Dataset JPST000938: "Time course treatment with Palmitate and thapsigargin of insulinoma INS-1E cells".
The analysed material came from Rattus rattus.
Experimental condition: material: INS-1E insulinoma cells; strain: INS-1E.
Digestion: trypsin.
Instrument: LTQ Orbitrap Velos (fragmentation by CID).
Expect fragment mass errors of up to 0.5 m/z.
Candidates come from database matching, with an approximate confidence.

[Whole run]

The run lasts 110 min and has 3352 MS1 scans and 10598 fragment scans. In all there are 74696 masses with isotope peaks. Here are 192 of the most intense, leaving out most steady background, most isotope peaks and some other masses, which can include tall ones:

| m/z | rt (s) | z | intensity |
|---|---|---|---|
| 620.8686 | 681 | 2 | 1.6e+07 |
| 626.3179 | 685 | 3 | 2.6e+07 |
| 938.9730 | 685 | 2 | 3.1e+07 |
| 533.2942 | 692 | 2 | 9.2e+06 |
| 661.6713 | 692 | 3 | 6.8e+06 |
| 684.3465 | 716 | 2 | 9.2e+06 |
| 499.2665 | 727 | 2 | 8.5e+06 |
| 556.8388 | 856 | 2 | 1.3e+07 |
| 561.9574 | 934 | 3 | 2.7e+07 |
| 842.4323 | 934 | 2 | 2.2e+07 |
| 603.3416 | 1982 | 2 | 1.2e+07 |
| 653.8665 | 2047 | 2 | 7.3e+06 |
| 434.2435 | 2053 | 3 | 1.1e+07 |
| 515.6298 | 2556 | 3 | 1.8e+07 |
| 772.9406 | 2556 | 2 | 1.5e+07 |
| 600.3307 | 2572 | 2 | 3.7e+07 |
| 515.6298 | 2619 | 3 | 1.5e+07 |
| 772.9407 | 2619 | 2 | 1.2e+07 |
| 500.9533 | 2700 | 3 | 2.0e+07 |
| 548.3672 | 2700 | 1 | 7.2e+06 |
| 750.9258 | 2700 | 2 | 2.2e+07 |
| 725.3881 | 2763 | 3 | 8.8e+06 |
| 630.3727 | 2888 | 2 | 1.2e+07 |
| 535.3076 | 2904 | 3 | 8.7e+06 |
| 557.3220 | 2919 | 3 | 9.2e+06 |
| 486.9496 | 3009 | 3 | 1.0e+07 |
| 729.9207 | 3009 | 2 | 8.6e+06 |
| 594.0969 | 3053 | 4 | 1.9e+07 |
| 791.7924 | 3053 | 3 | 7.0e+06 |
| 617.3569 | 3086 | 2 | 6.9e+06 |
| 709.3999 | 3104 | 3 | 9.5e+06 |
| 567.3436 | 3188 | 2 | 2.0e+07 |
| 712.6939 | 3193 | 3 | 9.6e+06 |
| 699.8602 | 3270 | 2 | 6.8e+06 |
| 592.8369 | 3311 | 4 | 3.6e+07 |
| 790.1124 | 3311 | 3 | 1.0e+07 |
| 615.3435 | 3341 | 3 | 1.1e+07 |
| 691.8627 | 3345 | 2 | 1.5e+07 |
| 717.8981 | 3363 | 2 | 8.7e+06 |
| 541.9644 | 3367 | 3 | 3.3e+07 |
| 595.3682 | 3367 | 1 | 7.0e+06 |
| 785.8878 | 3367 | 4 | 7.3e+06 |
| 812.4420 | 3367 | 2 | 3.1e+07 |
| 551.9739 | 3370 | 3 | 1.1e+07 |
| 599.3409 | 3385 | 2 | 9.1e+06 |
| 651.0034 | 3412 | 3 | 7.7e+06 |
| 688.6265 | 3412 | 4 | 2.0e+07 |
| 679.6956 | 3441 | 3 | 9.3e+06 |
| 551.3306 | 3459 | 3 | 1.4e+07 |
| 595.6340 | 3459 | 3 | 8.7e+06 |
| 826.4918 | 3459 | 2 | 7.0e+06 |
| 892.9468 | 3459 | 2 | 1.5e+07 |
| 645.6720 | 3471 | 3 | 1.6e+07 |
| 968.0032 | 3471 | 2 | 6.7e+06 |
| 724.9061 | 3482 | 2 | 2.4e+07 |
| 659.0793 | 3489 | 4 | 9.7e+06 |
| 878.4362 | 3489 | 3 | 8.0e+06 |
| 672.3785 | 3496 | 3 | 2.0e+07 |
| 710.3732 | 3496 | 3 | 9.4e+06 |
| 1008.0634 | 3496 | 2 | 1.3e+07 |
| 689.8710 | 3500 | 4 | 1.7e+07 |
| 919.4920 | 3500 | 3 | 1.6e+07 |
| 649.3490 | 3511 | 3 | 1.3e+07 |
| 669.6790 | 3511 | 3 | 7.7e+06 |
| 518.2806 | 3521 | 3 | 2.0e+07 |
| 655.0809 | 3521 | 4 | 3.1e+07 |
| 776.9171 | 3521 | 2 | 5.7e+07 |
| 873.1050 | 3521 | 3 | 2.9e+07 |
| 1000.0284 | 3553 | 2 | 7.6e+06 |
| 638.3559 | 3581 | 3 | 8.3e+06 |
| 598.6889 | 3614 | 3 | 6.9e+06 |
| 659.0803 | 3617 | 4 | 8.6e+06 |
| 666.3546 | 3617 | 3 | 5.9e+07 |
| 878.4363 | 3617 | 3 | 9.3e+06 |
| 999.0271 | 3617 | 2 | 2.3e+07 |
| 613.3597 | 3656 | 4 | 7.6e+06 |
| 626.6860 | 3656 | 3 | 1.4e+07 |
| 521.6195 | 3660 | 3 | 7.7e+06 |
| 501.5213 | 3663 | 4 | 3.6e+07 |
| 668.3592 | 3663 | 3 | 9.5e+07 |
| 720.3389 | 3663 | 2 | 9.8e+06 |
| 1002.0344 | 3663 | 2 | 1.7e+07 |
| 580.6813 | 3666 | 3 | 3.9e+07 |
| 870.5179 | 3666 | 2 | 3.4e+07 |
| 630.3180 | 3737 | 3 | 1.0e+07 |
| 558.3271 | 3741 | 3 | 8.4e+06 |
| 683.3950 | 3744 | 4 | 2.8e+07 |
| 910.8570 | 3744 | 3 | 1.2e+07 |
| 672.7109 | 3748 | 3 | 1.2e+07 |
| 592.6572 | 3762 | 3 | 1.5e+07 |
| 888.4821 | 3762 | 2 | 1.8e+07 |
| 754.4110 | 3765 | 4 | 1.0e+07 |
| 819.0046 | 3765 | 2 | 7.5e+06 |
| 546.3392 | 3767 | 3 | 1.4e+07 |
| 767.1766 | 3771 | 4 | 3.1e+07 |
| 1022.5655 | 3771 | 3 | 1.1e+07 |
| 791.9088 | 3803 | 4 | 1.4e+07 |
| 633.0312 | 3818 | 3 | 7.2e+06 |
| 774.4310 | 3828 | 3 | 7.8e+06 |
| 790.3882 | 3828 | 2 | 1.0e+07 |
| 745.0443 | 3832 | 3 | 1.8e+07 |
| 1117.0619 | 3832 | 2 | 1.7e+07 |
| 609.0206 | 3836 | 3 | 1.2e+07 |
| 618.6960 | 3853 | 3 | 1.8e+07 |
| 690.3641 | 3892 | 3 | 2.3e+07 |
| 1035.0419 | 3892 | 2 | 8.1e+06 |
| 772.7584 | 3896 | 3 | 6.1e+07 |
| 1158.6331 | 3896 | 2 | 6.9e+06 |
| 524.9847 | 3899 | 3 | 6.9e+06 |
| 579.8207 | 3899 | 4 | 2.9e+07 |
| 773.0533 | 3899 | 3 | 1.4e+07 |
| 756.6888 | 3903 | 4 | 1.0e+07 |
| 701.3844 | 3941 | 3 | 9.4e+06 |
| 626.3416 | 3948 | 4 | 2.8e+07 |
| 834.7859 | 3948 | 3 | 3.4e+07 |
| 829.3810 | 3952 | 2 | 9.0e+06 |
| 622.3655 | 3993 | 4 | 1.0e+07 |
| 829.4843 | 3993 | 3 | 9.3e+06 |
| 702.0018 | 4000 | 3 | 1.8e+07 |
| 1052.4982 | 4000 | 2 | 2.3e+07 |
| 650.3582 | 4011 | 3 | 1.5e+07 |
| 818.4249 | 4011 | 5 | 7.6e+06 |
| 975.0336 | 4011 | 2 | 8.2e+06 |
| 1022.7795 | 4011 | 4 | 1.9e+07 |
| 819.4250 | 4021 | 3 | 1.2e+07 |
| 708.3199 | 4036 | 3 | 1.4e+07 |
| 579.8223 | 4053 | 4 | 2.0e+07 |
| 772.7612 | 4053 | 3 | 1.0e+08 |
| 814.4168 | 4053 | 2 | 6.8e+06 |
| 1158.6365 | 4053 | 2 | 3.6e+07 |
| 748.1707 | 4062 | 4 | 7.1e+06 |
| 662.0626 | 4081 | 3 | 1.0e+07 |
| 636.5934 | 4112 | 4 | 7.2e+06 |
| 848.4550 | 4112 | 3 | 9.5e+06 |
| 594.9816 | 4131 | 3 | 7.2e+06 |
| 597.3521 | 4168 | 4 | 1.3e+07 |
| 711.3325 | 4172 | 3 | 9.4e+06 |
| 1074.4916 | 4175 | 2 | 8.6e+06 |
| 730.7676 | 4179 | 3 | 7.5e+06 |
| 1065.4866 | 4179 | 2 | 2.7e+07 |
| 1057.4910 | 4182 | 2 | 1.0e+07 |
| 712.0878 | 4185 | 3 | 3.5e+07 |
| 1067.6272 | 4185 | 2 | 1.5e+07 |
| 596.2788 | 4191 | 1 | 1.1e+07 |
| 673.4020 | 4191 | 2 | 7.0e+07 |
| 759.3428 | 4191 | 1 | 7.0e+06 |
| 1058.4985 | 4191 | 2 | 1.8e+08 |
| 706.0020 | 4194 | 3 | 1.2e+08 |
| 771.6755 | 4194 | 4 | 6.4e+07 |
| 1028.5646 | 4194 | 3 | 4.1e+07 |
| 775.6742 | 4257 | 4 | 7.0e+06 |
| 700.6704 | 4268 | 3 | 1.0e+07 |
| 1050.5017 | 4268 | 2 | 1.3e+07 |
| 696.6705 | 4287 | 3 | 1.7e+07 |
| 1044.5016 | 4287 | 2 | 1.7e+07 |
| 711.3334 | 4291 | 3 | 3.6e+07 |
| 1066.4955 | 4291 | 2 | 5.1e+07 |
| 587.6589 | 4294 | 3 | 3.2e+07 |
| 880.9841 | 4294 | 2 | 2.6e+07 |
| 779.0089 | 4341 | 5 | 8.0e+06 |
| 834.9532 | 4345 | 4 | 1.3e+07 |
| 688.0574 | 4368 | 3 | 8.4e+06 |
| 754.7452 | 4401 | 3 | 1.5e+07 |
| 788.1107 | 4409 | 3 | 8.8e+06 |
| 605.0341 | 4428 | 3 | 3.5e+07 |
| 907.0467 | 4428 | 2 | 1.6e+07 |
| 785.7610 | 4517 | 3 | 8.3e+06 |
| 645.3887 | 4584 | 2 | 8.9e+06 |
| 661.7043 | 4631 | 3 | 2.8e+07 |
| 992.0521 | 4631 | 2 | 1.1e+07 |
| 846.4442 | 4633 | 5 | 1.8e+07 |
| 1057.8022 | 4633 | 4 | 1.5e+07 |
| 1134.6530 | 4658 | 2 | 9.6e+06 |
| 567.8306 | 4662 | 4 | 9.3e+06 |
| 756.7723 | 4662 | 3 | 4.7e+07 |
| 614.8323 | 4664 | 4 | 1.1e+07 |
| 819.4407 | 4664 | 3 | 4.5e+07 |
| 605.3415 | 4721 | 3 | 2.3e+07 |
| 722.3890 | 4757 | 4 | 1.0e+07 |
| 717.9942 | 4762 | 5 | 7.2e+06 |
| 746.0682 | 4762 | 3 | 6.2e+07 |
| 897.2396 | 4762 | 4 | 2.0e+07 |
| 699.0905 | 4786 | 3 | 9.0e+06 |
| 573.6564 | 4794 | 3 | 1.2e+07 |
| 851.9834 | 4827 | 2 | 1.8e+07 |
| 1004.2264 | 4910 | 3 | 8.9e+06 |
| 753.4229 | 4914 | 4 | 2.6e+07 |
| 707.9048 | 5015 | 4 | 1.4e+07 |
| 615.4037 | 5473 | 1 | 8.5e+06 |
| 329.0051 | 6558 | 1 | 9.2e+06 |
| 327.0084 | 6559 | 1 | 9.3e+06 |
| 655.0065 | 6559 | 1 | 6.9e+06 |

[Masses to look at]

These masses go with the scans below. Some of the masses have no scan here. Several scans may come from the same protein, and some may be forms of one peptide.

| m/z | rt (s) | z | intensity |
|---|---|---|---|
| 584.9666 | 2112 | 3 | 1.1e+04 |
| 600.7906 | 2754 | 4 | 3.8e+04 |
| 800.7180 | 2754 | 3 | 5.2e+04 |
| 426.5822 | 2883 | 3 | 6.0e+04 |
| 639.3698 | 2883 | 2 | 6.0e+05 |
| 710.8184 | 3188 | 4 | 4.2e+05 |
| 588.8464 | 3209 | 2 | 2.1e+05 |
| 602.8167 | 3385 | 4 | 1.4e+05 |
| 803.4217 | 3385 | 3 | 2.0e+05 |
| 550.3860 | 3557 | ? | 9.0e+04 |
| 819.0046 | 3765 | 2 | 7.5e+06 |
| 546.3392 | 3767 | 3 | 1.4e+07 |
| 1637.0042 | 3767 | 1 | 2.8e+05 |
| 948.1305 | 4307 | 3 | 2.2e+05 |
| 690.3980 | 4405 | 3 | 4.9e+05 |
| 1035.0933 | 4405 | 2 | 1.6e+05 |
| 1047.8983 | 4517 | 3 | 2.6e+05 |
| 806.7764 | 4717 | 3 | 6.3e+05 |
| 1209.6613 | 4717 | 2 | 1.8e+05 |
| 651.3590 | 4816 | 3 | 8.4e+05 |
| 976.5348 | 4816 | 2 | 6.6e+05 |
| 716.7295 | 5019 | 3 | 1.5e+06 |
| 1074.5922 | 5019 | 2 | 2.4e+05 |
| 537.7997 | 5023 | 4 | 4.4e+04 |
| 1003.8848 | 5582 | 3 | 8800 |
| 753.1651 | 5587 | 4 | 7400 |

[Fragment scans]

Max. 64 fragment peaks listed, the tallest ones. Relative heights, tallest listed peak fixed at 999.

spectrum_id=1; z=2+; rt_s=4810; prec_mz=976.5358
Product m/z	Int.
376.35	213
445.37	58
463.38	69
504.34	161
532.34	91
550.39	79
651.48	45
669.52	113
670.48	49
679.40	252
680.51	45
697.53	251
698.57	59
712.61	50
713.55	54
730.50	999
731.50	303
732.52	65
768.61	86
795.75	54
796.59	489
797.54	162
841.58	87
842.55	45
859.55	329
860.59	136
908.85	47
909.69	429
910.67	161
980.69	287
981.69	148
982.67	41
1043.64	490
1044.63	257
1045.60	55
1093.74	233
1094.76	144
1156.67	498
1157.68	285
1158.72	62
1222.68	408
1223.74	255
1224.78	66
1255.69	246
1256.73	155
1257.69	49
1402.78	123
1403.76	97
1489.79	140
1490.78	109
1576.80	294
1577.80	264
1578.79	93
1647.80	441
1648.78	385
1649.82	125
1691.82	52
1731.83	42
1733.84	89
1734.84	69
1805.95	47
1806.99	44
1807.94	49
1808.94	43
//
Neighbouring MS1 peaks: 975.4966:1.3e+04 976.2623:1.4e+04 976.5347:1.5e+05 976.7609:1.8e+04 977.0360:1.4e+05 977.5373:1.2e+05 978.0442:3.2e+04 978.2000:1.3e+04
Interpreted peaks: y4 (504.34), y6 +PE (730.50), y7 +E (859.55), y9 +AL (1043.64), y10 +L (1156.67), y11 +V (1255.69), y12 +F (1402.78), y13 +S (1489.79), y14 +S (1576.80), b1 +[iTRAQ8plex]-A (376.35), b2 +S (463.38), b3 +S (550.39), b4 +F (697.53), b5 +V (796.59), b6 +L (909.69), b7 +A (980.69), b8 +L (1093.74), b9 +E (1222.68), y6-NH3 (713.55), y7-H2O (841.58), b2-H2O (445.37), b3-H2O (532.34), b4-H2O (679.40), a4 (669.52), a5 (768.61), b4-H2O M+1 (680.51), b4 M+1 (698.57), y6 M+1 (731.50), b5 M+1 (797.54), y7 M+1 (860.59), b6 M+1 (910.67), b7 M+1 (981.69), y9 M+1 (1044.63), b8 M+1 (1094.76), y10 M+1 (1157.68), b9 M+1 (1223.74), y11 M+1 (1256.73), y12 M+1 (1403.76), y13 M+1 (1490.78), y14 M+1 (1577.80)
Likeliest peptide: [iTRAQ8plex]-ASSFVLALEPELESR
Reliability: 99%
Other contenders: none

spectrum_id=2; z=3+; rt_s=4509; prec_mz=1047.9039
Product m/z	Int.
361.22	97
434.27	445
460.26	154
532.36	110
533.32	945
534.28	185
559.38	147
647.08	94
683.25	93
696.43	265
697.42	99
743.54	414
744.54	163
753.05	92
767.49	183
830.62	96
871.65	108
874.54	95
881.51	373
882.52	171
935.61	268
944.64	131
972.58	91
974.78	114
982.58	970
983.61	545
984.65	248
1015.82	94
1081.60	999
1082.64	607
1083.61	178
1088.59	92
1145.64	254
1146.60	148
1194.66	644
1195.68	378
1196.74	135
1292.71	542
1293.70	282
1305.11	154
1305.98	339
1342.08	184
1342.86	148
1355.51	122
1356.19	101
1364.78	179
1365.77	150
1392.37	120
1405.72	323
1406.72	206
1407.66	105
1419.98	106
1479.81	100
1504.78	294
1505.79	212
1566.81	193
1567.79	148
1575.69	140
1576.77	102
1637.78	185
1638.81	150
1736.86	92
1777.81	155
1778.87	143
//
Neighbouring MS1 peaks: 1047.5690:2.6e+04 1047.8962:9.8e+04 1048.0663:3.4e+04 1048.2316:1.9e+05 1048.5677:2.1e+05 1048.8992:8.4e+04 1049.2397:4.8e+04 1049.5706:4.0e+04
Interpreted peaks: y3 +ADR (361.22), y4 +V (460.26), y5 +V (559.38), y6 +H (696.43), y7 +A (767.49), y8 +N (881.51), y9 +T (982.58), y10 +V (1081.60), y11 +I (1194.66), y13 +GL (1364.78), y14 +D (1479.81), y15 +S (1566.81), y16 +A (1637.78), y17 +V (1736.86), y26++ (1305.11), b1 +[iTRAQ8plex]-E (434.27), b2 +V (533.32), b4 +PI (743.54), b5 +S (830.62), b6 +N (944.64), b8 +GS (1088.59), b9 +G (1145.64), b10 +F (1292.71), b11 +I (1405.72), b12 +V (1504.78), b12++ (753.05), b15 +ASD (1777.81), b17++ +GL (974.78), b24++ (1342.08), b2 M+1 (534.28), y6 M+1 (697.42), b4 M+1 (744.54), y8 M+1 (882.52), y9 M+1 (983.61), y10 M+1 (1082.64), b9 M+1 (1146.60), y11 M+1 (1195.68), b10 M+1 (1293.70), y13 M+1 (1365.77), b11 M+1 (1406.72), b12 M+1 (1505.79), y15 M+1 (1567.79), y16 M+1 (1638.81), b15 M+1 (1778.87)
Likeliest peptide: [iTRAQ8plex]-EVPISNGSGFIVASDGLIVTNAHVVADR
Reliability: 90%
Other contenders: none

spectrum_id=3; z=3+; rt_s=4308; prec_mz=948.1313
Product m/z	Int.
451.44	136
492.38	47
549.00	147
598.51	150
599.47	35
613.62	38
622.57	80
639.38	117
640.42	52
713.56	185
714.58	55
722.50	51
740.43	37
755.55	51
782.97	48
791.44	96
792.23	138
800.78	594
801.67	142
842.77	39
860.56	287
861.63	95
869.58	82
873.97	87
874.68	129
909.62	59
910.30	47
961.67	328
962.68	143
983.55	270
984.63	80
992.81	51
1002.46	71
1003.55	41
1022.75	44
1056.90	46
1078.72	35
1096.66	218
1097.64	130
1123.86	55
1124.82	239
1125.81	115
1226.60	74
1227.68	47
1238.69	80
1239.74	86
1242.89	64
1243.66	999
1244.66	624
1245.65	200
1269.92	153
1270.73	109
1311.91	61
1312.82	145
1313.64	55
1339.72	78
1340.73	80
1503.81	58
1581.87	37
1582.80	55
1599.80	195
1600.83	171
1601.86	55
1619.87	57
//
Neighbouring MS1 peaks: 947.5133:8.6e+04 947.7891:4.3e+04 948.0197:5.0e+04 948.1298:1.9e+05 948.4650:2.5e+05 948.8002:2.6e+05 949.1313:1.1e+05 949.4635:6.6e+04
Interpreted peaks: y1 +K[iTRAQ8plex] (451.44), y2 +F (598.51), y3 +D (713.56), y4 +F (860.56), y5 +T (961.67), y6 +Y (1124.82), y7 +N (1238.69), y8 +T (1339.72), y10 +PY (1599.80), y10++ (800.78), y11++ +M[Oxidation] (873.97), b4 (755.55), b5 +N (869.58), b6 +N (983.55), b7 +L (1096.66), b7++ (549.00), b8 +M[Oxidation] (1243.66), b8++ (622.57), b9 +P (1340.73), b10 +Y (1503.81), y10-H2O (1581.87), b7-H2O (1078.72), y2 M+1 (599.47), y3 M+1 (714.58), y4 M+1 (861.63), y5 M+1 (962.68), b6 M+1 (984.63), b7 M+1 (1097.64), y6 M+1 (1125.81), b8 M+1 (1244.66), y10 M+1 (1600.83)
Likeliest peptide: [iTRAQ8plex]-SAYENNLM[Oxidation]PYTNYTFDFK[iTRAQ8plex]
Reliability: 99%
Other contenders: none

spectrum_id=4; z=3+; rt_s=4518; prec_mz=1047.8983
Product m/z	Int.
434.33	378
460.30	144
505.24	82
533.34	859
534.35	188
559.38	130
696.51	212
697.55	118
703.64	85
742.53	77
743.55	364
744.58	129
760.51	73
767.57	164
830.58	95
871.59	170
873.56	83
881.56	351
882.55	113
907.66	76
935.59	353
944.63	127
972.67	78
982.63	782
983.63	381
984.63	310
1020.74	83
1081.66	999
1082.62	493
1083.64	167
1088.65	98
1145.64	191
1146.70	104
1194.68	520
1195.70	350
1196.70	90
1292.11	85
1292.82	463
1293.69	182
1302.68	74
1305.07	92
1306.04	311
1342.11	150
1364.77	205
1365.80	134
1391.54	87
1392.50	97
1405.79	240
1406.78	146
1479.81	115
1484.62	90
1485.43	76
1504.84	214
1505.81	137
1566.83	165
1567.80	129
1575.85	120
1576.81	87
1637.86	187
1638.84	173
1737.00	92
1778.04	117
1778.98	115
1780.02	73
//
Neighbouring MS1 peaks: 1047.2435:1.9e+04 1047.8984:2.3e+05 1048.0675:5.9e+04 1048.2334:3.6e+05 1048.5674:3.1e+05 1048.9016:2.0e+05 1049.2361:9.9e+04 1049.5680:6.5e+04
The same precursor as scan 2 and at about the same time. Shared peaks include that scan's y10, y11, y13, y14, y15, y16, y17 and y26++.
Interpreted peaks: y4 (460.30), y5 +V (559.38), y6 +H (696.51), y7 +A (767.57), y8 +N (881.56), y9 +T (982.63), y10 +V (1081.66), y11 +I (1194.68), y13 +GL (1364.77), y14 +D (1479.81), y15 +S (1566.83), y16 +A (1637.86), y17 +V (1737.00), y26++ (1305.07), b1 +[iTRAQ8plex]-E (434.33), b2 +V (533.34), b4 +PI (743.55), b5 +S (830.58), b6 +N (944.63), b8 +GS (1088.65), b9 +G (1145.64), b11 +FI (1405.79), b11++ (703.64), b12 +V (1504.84), b13 +A (1575.85), b15 +SD (1778.04), b23++ (1292.11), b24++ +V (1342.11), b25++ +V (1391.54), b27++ +AD (1484.62), b2 M+1 (534.35), y6 M+1 (697.55), b4 M+1 (744.58), y8 M+1 (882.55), y9 M+1 (983.63), y10 M+1 (1082.62), b9 M+1 (1146.70), y11 M+1 (1195.70), y13 M+1 (1365.80), b11 M+1 (1406.78), b12 M+1 (1505.81), y15 M+1 (1567.80), b13 M+1 (1576.81), y16 M+1 (1638.84), b15 M+1 (1778.98)
Likeliest peptide: [iTRAQ8plex]-EVPISNGSGFIVASDGLIVTNAHVVADR
Reliability: 99%
Other contenders: none

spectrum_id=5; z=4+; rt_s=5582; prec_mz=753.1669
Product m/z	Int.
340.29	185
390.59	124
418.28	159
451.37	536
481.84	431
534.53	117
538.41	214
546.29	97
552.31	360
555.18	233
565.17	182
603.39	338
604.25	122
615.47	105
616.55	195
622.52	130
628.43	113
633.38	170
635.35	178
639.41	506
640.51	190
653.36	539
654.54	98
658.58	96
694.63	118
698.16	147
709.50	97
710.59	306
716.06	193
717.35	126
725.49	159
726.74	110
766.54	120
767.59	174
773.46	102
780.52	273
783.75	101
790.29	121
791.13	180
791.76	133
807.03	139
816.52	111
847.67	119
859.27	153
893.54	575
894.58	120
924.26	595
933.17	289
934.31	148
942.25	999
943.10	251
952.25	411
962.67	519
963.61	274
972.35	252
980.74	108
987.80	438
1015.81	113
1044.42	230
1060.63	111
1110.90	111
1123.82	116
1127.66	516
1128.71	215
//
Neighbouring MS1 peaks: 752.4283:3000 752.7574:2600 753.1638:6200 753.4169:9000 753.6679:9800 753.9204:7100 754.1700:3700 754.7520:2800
Interpreted peaks: y1 +K[iTRAQ8plex] (451.37), y2 +T (552.31), y3 +S (639.41), y4 +A (710.59), y7++ +PFL (534.53), y9++ +M[Oxidation]T (658.58), y10++ +D (716.06), y14++ (942.25), y15++ +F (1015.81), b1 +[iTRAQ8plex]-I (418.28), b3 +NT (633.38), b4 +F (780.52), b6 +IS (980.74), b7 +F (1127.66), b5 or y13++ (893.54), y3 M+1 (640.51), b7 M+1 (1128.71)
Likeliest peptide: [iTRAQ8plex]-INTFISFPLELDM[Oxidation]TPFLASTK[iTRAQ8plex]
Reliability: 99%
Other contenders: none

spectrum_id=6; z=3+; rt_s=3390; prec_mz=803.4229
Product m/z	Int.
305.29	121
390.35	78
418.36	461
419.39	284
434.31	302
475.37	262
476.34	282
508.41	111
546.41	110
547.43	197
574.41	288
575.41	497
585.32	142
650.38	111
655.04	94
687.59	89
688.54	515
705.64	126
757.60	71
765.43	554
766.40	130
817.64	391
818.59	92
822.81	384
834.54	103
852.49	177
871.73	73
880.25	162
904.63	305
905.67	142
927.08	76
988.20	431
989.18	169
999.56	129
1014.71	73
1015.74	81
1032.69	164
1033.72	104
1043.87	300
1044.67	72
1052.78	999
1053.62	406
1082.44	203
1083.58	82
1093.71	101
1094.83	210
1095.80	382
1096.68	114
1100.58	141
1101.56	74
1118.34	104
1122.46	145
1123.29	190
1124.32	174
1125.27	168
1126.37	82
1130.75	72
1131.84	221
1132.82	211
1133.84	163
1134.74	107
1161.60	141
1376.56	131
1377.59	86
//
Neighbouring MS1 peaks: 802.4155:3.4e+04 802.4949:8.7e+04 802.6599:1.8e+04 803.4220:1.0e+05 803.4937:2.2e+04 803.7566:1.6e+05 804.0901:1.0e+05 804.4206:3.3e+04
Interpreted peaks: y4 (817.64), y5 +S (904.63), y6 +Q (1032.69), y8++ +FE (655.04), y9++ +T (705.64), y11++ +SF (822.81), y12++ +D (880.25), y14++ +SE (988.20), b1 +[iTRAQ8plex]-E (434.31), b3 +SE (650.38), b4 +D (765.43), b5 +S (852.49), b6 +F (999.56), b7 +T (1100.58), b9 +FE (1376.56), y6-H2O (1014.71), b5-H2O (834.54), b4 M+1 (766.40), y4 M+1 (818.59), y5 M+1 (905.67), y6 M+1 (1033.72), b7 M+1 (1101.56), b9 M+1 (1377.59)
Likeliest peptide: [iTRAQ8plex]-ESEDSFTFEQSPLK[iTRAQ8plex]R
Reliability: 99%
Other contenders: none

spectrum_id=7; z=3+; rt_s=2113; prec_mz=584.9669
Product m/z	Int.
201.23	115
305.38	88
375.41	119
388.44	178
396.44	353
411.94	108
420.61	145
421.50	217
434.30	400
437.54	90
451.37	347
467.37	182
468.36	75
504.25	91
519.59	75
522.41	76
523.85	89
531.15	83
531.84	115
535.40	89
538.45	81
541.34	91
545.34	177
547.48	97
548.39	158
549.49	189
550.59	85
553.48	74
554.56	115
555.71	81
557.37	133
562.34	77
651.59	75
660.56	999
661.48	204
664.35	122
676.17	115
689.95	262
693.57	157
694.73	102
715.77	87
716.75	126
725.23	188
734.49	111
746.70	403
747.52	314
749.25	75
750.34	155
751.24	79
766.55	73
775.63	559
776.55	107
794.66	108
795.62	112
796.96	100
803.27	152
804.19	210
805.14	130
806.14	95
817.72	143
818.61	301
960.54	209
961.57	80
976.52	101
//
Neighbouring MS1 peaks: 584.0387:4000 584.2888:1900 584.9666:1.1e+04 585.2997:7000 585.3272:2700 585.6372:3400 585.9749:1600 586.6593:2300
Interpreted peaks: y3 +LSR (375.41), y4 +E (504.25), y5 +C[Carbamidomethyl] (664.35), y11++ (660.56), b1 +[iTRAQ8plex]-E (434.30), b2 +L (547.48), b6 (960.54), b7++ +E (545.34), b9++ +C[Carbamidomethyl]E (689.95), b10++ +L (746.70), b6 M+1 (961.57)
Likeliest peptide: [iTRAQ8plex]-ELREGAEC[Carbamidomethyl]ELSR
Reliability: 90%
Other contenders: none

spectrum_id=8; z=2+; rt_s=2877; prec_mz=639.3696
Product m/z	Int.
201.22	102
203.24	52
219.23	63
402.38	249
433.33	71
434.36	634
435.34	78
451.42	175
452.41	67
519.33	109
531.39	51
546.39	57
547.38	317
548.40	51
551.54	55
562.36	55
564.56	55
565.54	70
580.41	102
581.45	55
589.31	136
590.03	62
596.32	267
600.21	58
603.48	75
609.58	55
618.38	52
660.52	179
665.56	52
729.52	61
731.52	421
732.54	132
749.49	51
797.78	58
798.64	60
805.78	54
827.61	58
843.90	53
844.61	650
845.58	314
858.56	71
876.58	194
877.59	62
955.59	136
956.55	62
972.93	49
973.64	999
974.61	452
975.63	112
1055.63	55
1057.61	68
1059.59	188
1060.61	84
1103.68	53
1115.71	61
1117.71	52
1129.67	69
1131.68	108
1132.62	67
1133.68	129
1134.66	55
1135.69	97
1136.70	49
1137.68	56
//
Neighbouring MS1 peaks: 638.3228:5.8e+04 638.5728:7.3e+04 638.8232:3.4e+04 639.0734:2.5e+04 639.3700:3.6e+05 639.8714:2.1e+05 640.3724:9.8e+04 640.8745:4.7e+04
Interpreted peaks: y3 +VQR (402.38), y4 +E (531.39), y5 +S (618.38), y6 +I (731.52), y7 +I (844.61), b1 +[iTRAQ8plex]-E (434.36), b2 +I (547.38), b3 +I (660.52), b5 +SE (876.58), b7 +VQ (1103.68), y7-NH3 (827.61), b4-H2O (729.52), b5-H2O (858.56), a2 (519.33), b1 M+1 (435.34), b2 M+1 (548.40), y6 M+1 (732.54), y7 M+1 (845.58), b5 M+1 (877.59)
Likeliest peptide: [iTRAQ8plex]-EIISEVQR
Reliability: 99%
Other contenders: none

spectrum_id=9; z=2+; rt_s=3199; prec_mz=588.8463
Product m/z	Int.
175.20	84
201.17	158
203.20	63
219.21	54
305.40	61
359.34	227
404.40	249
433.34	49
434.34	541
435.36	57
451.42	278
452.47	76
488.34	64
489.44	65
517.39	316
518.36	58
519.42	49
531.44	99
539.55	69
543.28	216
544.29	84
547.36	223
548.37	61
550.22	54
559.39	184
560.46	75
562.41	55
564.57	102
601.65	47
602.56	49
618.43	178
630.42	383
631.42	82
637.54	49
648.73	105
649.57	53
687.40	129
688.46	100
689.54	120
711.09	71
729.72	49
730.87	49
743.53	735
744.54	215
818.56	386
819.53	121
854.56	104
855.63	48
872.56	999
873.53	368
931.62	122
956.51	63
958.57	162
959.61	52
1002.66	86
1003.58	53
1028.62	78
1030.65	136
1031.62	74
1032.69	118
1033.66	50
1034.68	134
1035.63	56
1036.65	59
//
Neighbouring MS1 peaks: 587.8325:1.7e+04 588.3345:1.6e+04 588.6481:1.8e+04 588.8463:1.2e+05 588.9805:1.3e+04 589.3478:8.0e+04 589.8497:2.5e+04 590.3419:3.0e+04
Interpreted peaks: y1 +R (175.20), y3 +LA (359.34), y4 +E (488.34), y5 +A (559.39), y6 +A (630.42), y7 +L (743.53), b1 +[iTRAQ8plex]-E (434.34), b2 +L (547.36), b3 +A (618.43), b4 +A (689.54), b5 +E (818.56), b6 +L (931.62), b7 +A (1002.66), b1 M+1 (435.36), b2 M+1 (548.37), y5 M+1 (560.46), y6 M+1 (631.42), y7 M+1 (744.54), b5 M+1 (819.53), b7 M+1 (1003.58)
Likeliest peptide: [iTRAQ8plex]-ELAAELAR
Reliability: 99%
Other contenders: none

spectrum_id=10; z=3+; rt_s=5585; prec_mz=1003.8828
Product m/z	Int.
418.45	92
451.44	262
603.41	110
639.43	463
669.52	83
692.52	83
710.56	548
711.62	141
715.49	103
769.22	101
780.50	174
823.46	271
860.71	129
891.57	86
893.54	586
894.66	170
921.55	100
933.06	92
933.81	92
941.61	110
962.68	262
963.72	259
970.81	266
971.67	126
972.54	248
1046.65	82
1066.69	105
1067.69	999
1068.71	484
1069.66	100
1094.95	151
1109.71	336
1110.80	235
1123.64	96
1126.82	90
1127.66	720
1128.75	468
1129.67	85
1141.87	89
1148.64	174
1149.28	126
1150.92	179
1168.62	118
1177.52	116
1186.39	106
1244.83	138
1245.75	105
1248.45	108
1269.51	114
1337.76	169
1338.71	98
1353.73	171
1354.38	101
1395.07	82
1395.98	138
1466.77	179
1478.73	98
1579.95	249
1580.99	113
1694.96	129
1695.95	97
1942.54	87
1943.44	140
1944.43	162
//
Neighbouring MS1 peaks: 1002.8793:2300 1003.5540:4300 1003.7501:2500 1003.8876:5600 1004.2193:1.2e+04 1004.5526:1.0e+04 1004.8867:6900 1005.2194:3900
The same neutral mass as scan 5, in a different charge state and at about the same time. The peaks in common include that scan's b1, b4, b7, y1, y3 and y4.
Interpreted peaks: y1 +K[iTRAQ8plex] (451.44), y3 +ST (639.43), y4 +A (710.56), y5 +L (823.46), y7 +PF (1067.69), y8 +T (1168.62), b1 +[iTRAQ8plex]-I (418.45), b4 +NTF (780.50), b7 +ISF (1127.66), b9 +PL (1337.76), b10 +E (1466.77), b11 +L (1579.95), b12 +D (1694.96), b13++ +M[Oxidation] (921.55), b17++ (1150.92), b18++ +A (1186.39), y4-H2O (692.52), y14-H2O++ (933.06), b6-H2O (962.68), b7-H2O (1109.71), b17-H2O++ (1141.87), b5 or y13++ (893.54), y4 M+1 (711.62), y7 M+1 (1068.71), b7-H2O M+1 (1110.80), b7 M+1 (1128.75), b9 M+1 (1338.71), b11 M+1 (1580.99), b12 M+1 (1695.95)
Likeliest peptide: [iTRAQ8plex]-INTFISFPLELDM[Oxidation]TPFLASTK[iTRAQ8plex]
Reliability: 99%
Other contenders: none

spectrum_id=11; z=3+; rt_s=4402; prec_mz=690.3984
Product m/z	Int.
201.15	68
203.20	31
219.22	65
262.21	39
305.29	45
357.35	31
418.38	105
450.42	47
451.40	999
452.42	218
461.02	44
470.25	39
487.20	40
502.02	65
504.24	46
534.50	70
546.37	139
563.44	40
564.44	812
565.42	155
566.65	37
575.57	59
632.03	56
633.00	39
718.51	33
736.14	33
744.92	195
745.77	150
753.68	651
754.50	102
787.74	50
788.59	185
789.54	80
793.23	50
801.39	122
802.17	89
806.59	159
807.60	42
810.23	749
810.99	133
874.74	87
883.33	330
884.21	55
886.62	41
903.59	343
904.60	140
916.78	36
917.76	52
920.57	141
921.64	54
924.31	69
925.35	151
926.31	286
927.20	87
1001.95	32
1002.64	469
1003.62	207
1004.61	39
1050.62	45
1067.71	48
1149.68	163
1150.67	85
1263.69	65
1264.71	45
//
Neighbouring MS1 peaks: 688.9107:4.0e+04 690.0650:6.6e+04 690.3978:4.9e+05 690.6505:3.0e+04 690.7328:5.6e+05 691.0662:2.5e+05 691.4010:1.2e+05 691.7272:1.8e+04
Interpreted peaks: y1 +K[iTRAQ8plex] (451.40), y2 +L (564.44), y4 +NQ (806.59), y5 +N (920.57), y5++ (461.02), y6 +F (1067.71), y6++ (534.50), b1 +[iTRAQ8plex]-L (418.38), b2 +Q (546.37), b4 +EI (788.59), b5 +D (903.59), b6 +V (1002.64), b6++ (502.02), b7 +F (1149.68), b8 +N (1263.69), b10++ +NQ (753.68), b11++ +L (810.23), y6-NH3 (1050.62), b5-NH3 (886.62), y1 M+1 (452.42), y2 M+1 (565.42), y4 M+1 (807.60), b5 M+1 (904.60), y5 M+1 (921.64), b6 M+1 (1003.62), b7 M+1 (1150.67)
Likeliest peptide: [iTRAQ8plex]-LQEIDVFNNQLK[iTRAQ8plex]
Reliability: 99%
Other contenders: none

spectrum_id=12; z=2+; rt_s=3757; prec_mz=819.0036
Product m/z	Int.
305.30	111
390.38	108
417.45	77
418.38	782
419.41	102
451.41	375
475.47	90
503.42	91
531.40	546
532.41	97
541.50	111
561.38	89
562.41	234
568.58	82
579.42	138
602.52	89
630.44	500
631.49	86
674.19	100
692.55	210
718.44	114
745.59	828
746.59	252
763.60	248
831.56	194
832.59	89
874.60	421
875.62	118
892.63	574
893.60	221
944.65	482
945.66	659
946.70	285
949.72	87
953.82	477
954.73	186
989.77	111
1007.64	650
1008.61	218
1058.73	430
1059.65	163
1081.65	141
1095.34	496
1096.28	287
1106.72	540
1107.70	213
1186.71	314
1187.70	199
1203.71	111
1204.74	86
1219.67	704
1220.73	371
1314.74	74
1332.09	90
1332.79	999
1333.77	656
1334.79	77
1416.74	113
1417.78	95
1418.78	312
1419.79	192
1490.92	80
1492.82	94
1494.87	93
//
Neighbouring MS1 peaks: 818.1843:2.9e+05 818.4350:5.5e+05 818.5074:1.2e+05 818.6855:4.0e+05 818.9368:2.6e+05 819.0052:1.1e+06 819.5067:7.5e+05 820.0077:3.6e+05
Interpreted peaks: y1 +K[iTRAQ8plex] (451.41), y2 +Q (579.42), y3 +I (692.55), y4 +A (763.60), y5 +E (892.63), y6 +D (1007.64), y7 +V (1106.72), y8 +L (1219.67), b1 +[iTRAQ8plex]-L (418.38), b2 +L (531.40), b3 +V (630.44), b4 +D (745.59), b5 +E (874.60), b6 +A (945.66), b7 +I (1058.73), b8 +Q (1186.71), y2-H2O (561.38), y2-NH3 (562.41), a1 (390.38), a2 (503.42), a3 (602.52), b1 M+1 (419.41), b2 M+1 (532.41), b3 M+1 (631.49), y5 M+1 (893.60), b6 M+1 (946.70), y6 M+1 (1008.61), b7 M+1 (1059.65), y7 M+1 (1107.70), b8 M+1 (1187.70), y8 M+1 (1220.73)
Likeliest peptide: [iTRAQ8plex]-LLVDEAIQK[iTRAQ8plex]
Reliability: 99%
Other contenders: none

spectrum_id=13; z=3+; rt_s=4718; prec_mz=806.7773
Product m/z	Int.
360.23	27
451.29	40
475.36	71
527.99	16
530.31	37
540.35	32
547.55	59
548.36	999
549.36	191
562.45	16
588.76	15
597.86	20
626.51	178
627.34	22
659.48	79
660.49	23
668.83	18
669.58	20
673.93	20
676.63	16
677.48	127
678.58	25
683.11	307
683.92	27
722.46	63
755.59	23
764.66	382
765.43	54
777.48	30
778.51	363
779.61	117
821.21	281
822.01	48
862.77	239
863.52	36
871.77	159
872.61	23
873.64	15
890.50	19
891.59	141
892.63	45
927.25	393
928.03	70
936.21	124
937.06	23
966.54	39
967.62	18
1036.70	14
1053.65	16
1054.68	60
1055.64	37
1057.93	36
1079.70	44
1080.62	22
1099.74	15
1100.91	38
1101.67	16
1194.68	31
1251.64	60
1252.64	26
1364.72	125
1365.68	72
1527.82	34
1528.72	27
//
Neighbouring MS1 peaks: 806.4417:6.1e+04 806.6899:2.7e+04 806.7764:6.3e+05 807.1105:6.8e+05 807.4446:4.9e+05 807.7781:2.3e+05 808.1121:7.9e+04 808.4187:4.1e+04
Interpreted peaks: y1 +K[iTRAQ8plex] (451.29), y2 +P (548.36), y3 +E (677.48), y4 +T (778.51), y5 +I (891.59), y6 +Y (1054.68), b2 +[iTRAQ8plex]-GI (475.36), b3 +S (562.45), b4 +C[Carbamidomethyl] (722.46), b6 +PF (966.54), b7 +L (1079.70), b8 +D (1194.68), b9 +G (1251.64), b9++ (626.51), b10 +L (1364.72), b10++ (683.11), b11 +Y (1527.82), b11++ (764.66), b12++ +I (821.21), b13++ +T (871.77), b14++ +E (936.21), y2-H2O (530.31), y3-H2O (659.48), b10-H2O++ (673.93), b11-H2O++ (755.59), b13-H2O++ (862.77), b14-H2O++ (927.25), y2 M+1 (549.36), y3 M+1 (678.58), y4 M+1 (779.61), y5 M+1 (892.63), b6 M+1 (967.62), y6 M+1 (1055.64), b7 M+1 (1080.62), b9 M+1 (1252.64), b10 M+1 (1365.68), b11 M+1 (1528.72)
Likeliest peptide: [iTRAQ8plex]-GISC[Carbamidomethyl]PFLDGLYITEPK[iTRAQ8plex]
Reliability: 99%
Other contenders: none

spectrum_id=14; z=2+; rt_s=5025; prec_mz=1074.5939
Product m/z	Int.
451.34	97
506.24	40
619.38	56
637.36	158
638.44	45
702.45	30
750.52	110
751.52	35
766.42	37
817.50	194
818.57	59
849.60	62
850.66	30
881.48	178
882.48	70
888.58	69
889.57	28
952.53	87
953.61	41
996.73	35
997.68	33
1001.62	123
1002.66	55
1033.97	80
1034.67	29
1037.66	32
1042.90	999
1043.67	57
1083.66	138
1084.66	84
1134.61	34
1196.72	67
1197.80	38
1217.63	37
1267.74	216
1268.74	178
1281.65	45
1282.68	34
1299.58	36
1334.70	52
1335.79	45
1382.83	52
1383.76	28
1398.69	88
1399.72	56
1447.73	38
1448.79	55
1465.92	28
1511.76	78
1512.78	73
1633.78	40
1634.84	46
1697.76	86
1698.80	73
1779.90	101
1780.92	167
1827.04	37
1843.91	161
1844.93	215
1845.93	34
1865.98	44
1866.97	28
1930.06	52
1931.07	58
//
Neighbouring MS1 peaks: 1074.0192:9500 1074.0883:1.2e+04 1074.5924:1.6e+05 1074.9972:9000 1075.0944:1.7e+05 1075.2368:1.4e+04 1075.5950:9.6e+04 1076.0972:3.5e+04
Interpreted peaks: y1 +K[iTRAQ8plex] (451.34), y3 +GE (637.36), y4 +L (750.52), y5 +V (849.60), y6 +F (996.73), y7 +S (1083.66), y8 +I (1196.72), y9 +A (1267.74), y10 +D (1382.83), b2 +[iTRAQ8plex]-SN (506.24), b4 +LM[Oxidation] (766.42), b5 +D (881.48), b6 +A (952.53), b9 +ISF (1299.58), b10 +V (1398.69), b13 +LGE (1697.76), b8-H2O (1134.61), b9-H2O (1281.65), a7 (1037.66), y3 M+1 (638.44), y4 M+1 (751.52), y5 M+1 (850.66), b5 M+1 (882.48), b6 M+1 (953.61), y7 M+1 (1084.66), y8 M+1 (1197.80), y9 M+1 (1268.74), y10 M+1 (1383.76), b10 M+1 (1399.72), b13 M+1 (1698.80)
Likeliest peptide: [iTRAQ8plex]-SNLM[Oxidation]DAISFVLGEK[iTRAQ8plex]
Reliability: 99%
Other contenders: none

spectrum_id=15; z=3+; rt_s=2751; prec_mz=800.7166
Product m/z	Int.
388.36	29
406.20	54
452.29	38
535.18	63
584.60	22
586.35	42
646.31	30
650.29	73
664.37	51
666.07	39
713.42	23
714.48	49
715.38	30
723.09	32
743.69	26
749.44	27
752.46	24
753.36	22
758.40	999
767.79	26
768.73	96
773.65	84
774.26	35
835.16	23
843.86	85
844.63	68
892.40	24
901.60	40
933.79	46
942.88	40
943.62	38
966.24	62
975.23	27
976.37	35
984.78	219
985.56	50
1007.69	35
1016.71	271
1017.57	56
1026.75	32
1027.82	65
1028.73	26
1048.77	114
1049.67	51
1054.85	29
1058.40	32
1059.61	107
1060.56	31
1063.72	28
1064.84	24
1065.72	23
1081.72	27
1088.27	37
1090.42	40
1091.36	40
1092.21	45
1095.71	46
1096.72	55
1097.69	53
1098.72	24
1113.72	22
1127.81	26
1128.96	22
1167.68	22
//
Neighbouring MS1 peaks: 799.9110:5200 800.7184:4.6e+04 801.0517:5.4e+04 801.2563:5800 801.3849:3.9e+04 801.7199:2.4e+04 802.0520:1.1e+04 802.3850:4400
Interpreted peaks: y3 +AC[Carbamidomethyl]R (406.20), y4 +E (535.18), y5 +E (664.37), y6 +K[iTRAQ8plex] (1096.72), y7 +A (1167.68), y9++ +NY (723.09), y11++ +EI (843.86), y12++ +D (901.60), b1 +[iTRAQ8plex]-M[Oxidation] (452.29)
Likeliest peptide: [iTRAQ8plex]-M[Oxidation]M[Oxidation]DEINYAK[iTRAQ8plex]EEAC[Carbamidomethyl]R
Reliability: 90%
Other contenders: none

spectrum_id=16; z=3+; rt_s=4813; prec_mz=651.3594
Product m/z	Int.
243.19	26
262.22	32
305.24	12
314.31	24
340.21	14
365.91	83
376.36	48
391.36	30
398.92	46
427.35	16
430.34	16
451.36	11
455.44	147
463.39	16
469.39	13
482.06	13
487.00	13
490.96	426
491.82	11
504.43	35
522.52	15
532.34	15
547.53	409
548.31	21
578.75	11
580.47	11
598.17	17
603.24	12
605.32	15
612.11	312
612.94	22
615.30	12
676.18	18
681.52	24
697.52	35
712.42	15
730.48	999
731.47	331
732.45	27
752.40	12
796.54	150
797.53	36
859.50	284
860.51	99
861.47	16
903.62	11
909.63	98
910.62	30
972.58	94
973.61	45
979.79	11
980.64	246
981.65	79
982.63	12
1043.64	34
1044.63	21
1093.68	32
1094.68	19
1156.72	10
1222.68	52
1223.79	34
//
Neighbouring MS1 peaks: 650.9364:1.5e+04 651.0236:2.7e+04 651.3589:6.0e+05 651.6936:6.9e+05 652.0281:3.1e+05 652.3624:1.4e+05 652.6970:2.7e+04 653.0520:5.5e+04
The same neutral mass as scan 1, at another charge and at about the same time. Recurring here: that scan's b7, b8, b9, y4, y6, y7, y9 and y10.
Interpreted peaks: y2 +SR (262.22), y3 +E (391.36), y4 +L (504.43), y6 +PE (730.48), y6++ (365.91), y7 +E (859.50), y8 +L (972.58), y9 +A (1043.64), y10 +L (1156.72), b1 +[iTRAQ8plex]-A (376.36), b4 +SSF (697.52), b5 +V (796.54), b6 +L (909.63), b6++ (455.44), b7 +A (980.64), b7++ (490.96), b8 +L (1093.68), b8++ (547.53), b9 +E (1222.68), b9++ (612.11), y6 M+1 (731.47), b5 M+1 (797.53), y7 M+1 (860.51), b6 M+1 (910.62), y8 M+1 (973.61), b7 M+1 (981.65), y9 M+1 (1044.63), b8 M+1 (1094.68), b9 M+1 (1223.79)
Likeliest peptide: [iTRAQ8plex]-ASSFVLALEPELESR
Reliability: 99%
Other contenders: none

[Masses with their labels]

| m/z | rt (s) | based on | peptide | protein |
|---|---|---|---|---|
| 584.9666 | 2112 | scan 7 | [iTRAQ8plex]-ELREGAEC[Carbamidomethyl]ELSR | Stim2 |
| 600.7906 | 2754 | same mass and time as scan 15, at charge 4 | [iTRAQ8plex]-M[Oxidation]M[Oxidation]DEINYAK[iTRAQ8plex]EEAC[Carbamidomethyl]R | Stim2 |
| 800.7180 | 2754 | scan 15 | [iTRAQ8plex]-M[Oxidation]M[Oxidation]DEINYAK[iTRAQ8plex]EEAC[Carbamidomethyl]R | Stim2 |
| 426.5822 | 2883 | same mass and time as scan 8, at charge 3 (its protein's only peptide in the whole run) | [iTRAQ8plex]-EIISEVQR | Asap2 (rests on one peptide) |
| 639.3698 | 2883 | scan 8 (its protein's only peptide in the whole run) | [iTRAQ8plex]-EIISEVQR | Asap2 (rests on one peptide) |
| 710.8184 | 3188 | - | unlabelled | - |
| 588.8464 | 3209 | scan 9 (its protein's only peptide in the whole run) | [iTRAQ8plex]-ELAAELAR | Map3k5 (rests on one peptide) |
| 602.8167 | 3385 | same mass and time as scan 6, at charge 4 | [iTRAQ8plex]-ESEDSFTFEQSPLK[iTRAQ8plex]R | Srbd1 |
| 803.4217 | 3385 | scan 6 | [iTRAQ8plex]-ESEDSFTFEQSPLK[iTRAQ8plex]R | Srbd1 |
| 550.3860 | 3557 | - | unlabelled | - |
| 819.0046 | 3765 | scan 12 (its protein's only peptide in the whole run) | [iTRAQ8plex]-LLVDEAIQK[iTRAQ8plex] | Sars1 (rests on one peptide) |
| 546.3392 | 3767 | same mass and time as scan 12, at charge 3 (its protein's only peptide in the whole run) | [iTRAQ8plex]-LLVDEAIQK[iTRAQ8plex] | Sars1 (rests on one peptide) |
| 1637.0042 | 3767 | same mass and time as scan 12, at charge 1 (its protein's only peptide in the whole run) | [iTRAQ8plex]-LLVDEAIQK[iTRAQ8plex] | Sars1 (rests on one peptide) |
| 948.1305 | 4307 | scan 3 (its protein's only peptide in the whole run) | [iTRAQ8plex]-SAYENNLM[Oxidation]PYTNYTFDFK[iTRAQ8plex] | Cnot6l (rests on one peptide) |
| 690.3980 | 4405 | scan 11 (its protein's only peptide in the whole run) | [iTRAQ8plex]-LQEIDVFNNQLK[iTRAQ8plex] | Itsn1 (rests on one peptide) |
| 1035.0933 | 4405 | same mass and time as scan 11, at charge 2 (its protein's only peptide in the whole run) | [iTRAQ8plex]-LQEIDVFNNQLK[iTRAQ8plex] | Itsn1 (rests on one peptide) |
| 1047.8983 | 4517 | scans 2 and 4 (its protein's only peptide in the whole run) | [iTRAQ8plex]-EVPISNGSGFIVASDGLIVTNAHVVADR | Htra2 (rests on one peptide) |
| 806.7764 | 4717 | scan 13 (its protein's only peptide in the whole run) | [iTRAQ8plex]-GISC[Carbamidomethyl]PFLDGLYITEPK[iTRAQ8plex] | Haus7 (rests on one peptide) |
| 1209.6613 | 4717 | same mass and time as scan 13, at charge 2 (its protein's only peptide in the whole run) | [iTRAQ8plex]-GISC[Carbamidomethyl]PFLDGLYITEPK[iTRAQ8plex] | Haus7 (rests on one peptide) |
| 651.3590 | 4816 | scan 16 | [iTRAQ8plex]-ASSFVLALEPELESR | Rpn1 |
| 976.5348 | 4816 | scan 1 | [iTRAQ8plex]-ASSFVLALEPELESR | Rpn1 |
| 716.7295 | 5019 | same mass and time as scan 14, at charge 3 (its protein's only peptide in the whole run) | [iTRAQ8plex]-SNLM[Oxidation]DAISFVLGEK[iTRAQ8plex] | Smc1a (rests on one peptide) |
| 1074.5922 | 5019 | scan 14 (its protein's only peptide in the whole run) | [iTRAQ8plex]-SNLM[Oxidation]DAISFVLGEK[iTRAQ8plex] | Smc1a (rests on one peptide) |
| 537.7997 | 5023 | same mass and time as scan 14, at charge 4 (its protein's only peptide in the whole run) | [iTRAQ8plex]-SNLM[Oxidation]DAISFVLGEK[iTRAQ8plex] | Smc1a (rests on one peptide) |
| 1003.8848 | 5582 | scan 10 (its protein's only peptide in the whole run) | [iTRAQ8plex]-INTFISFPLELDM[Oxidation]TPFLASTK[iTRAQ8plex] | Usp51 (rests on one peptide) |
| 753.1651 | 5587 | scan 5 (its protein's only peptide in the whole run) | [iTRAQ8plex]-INTFISFPLELDM[Oxidation]TPFLASTK[iTRAQ8plex] | Usp51 (rests on one peptide) |

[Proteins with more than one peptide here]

- Scans 7 and 15: 2 peptides of Stromal interaction molecule 2 (Stim2, A0A8I6A6S4, Rattus norvegicus). These scans cover residues 356-369 and 372-383 of its 817 residues.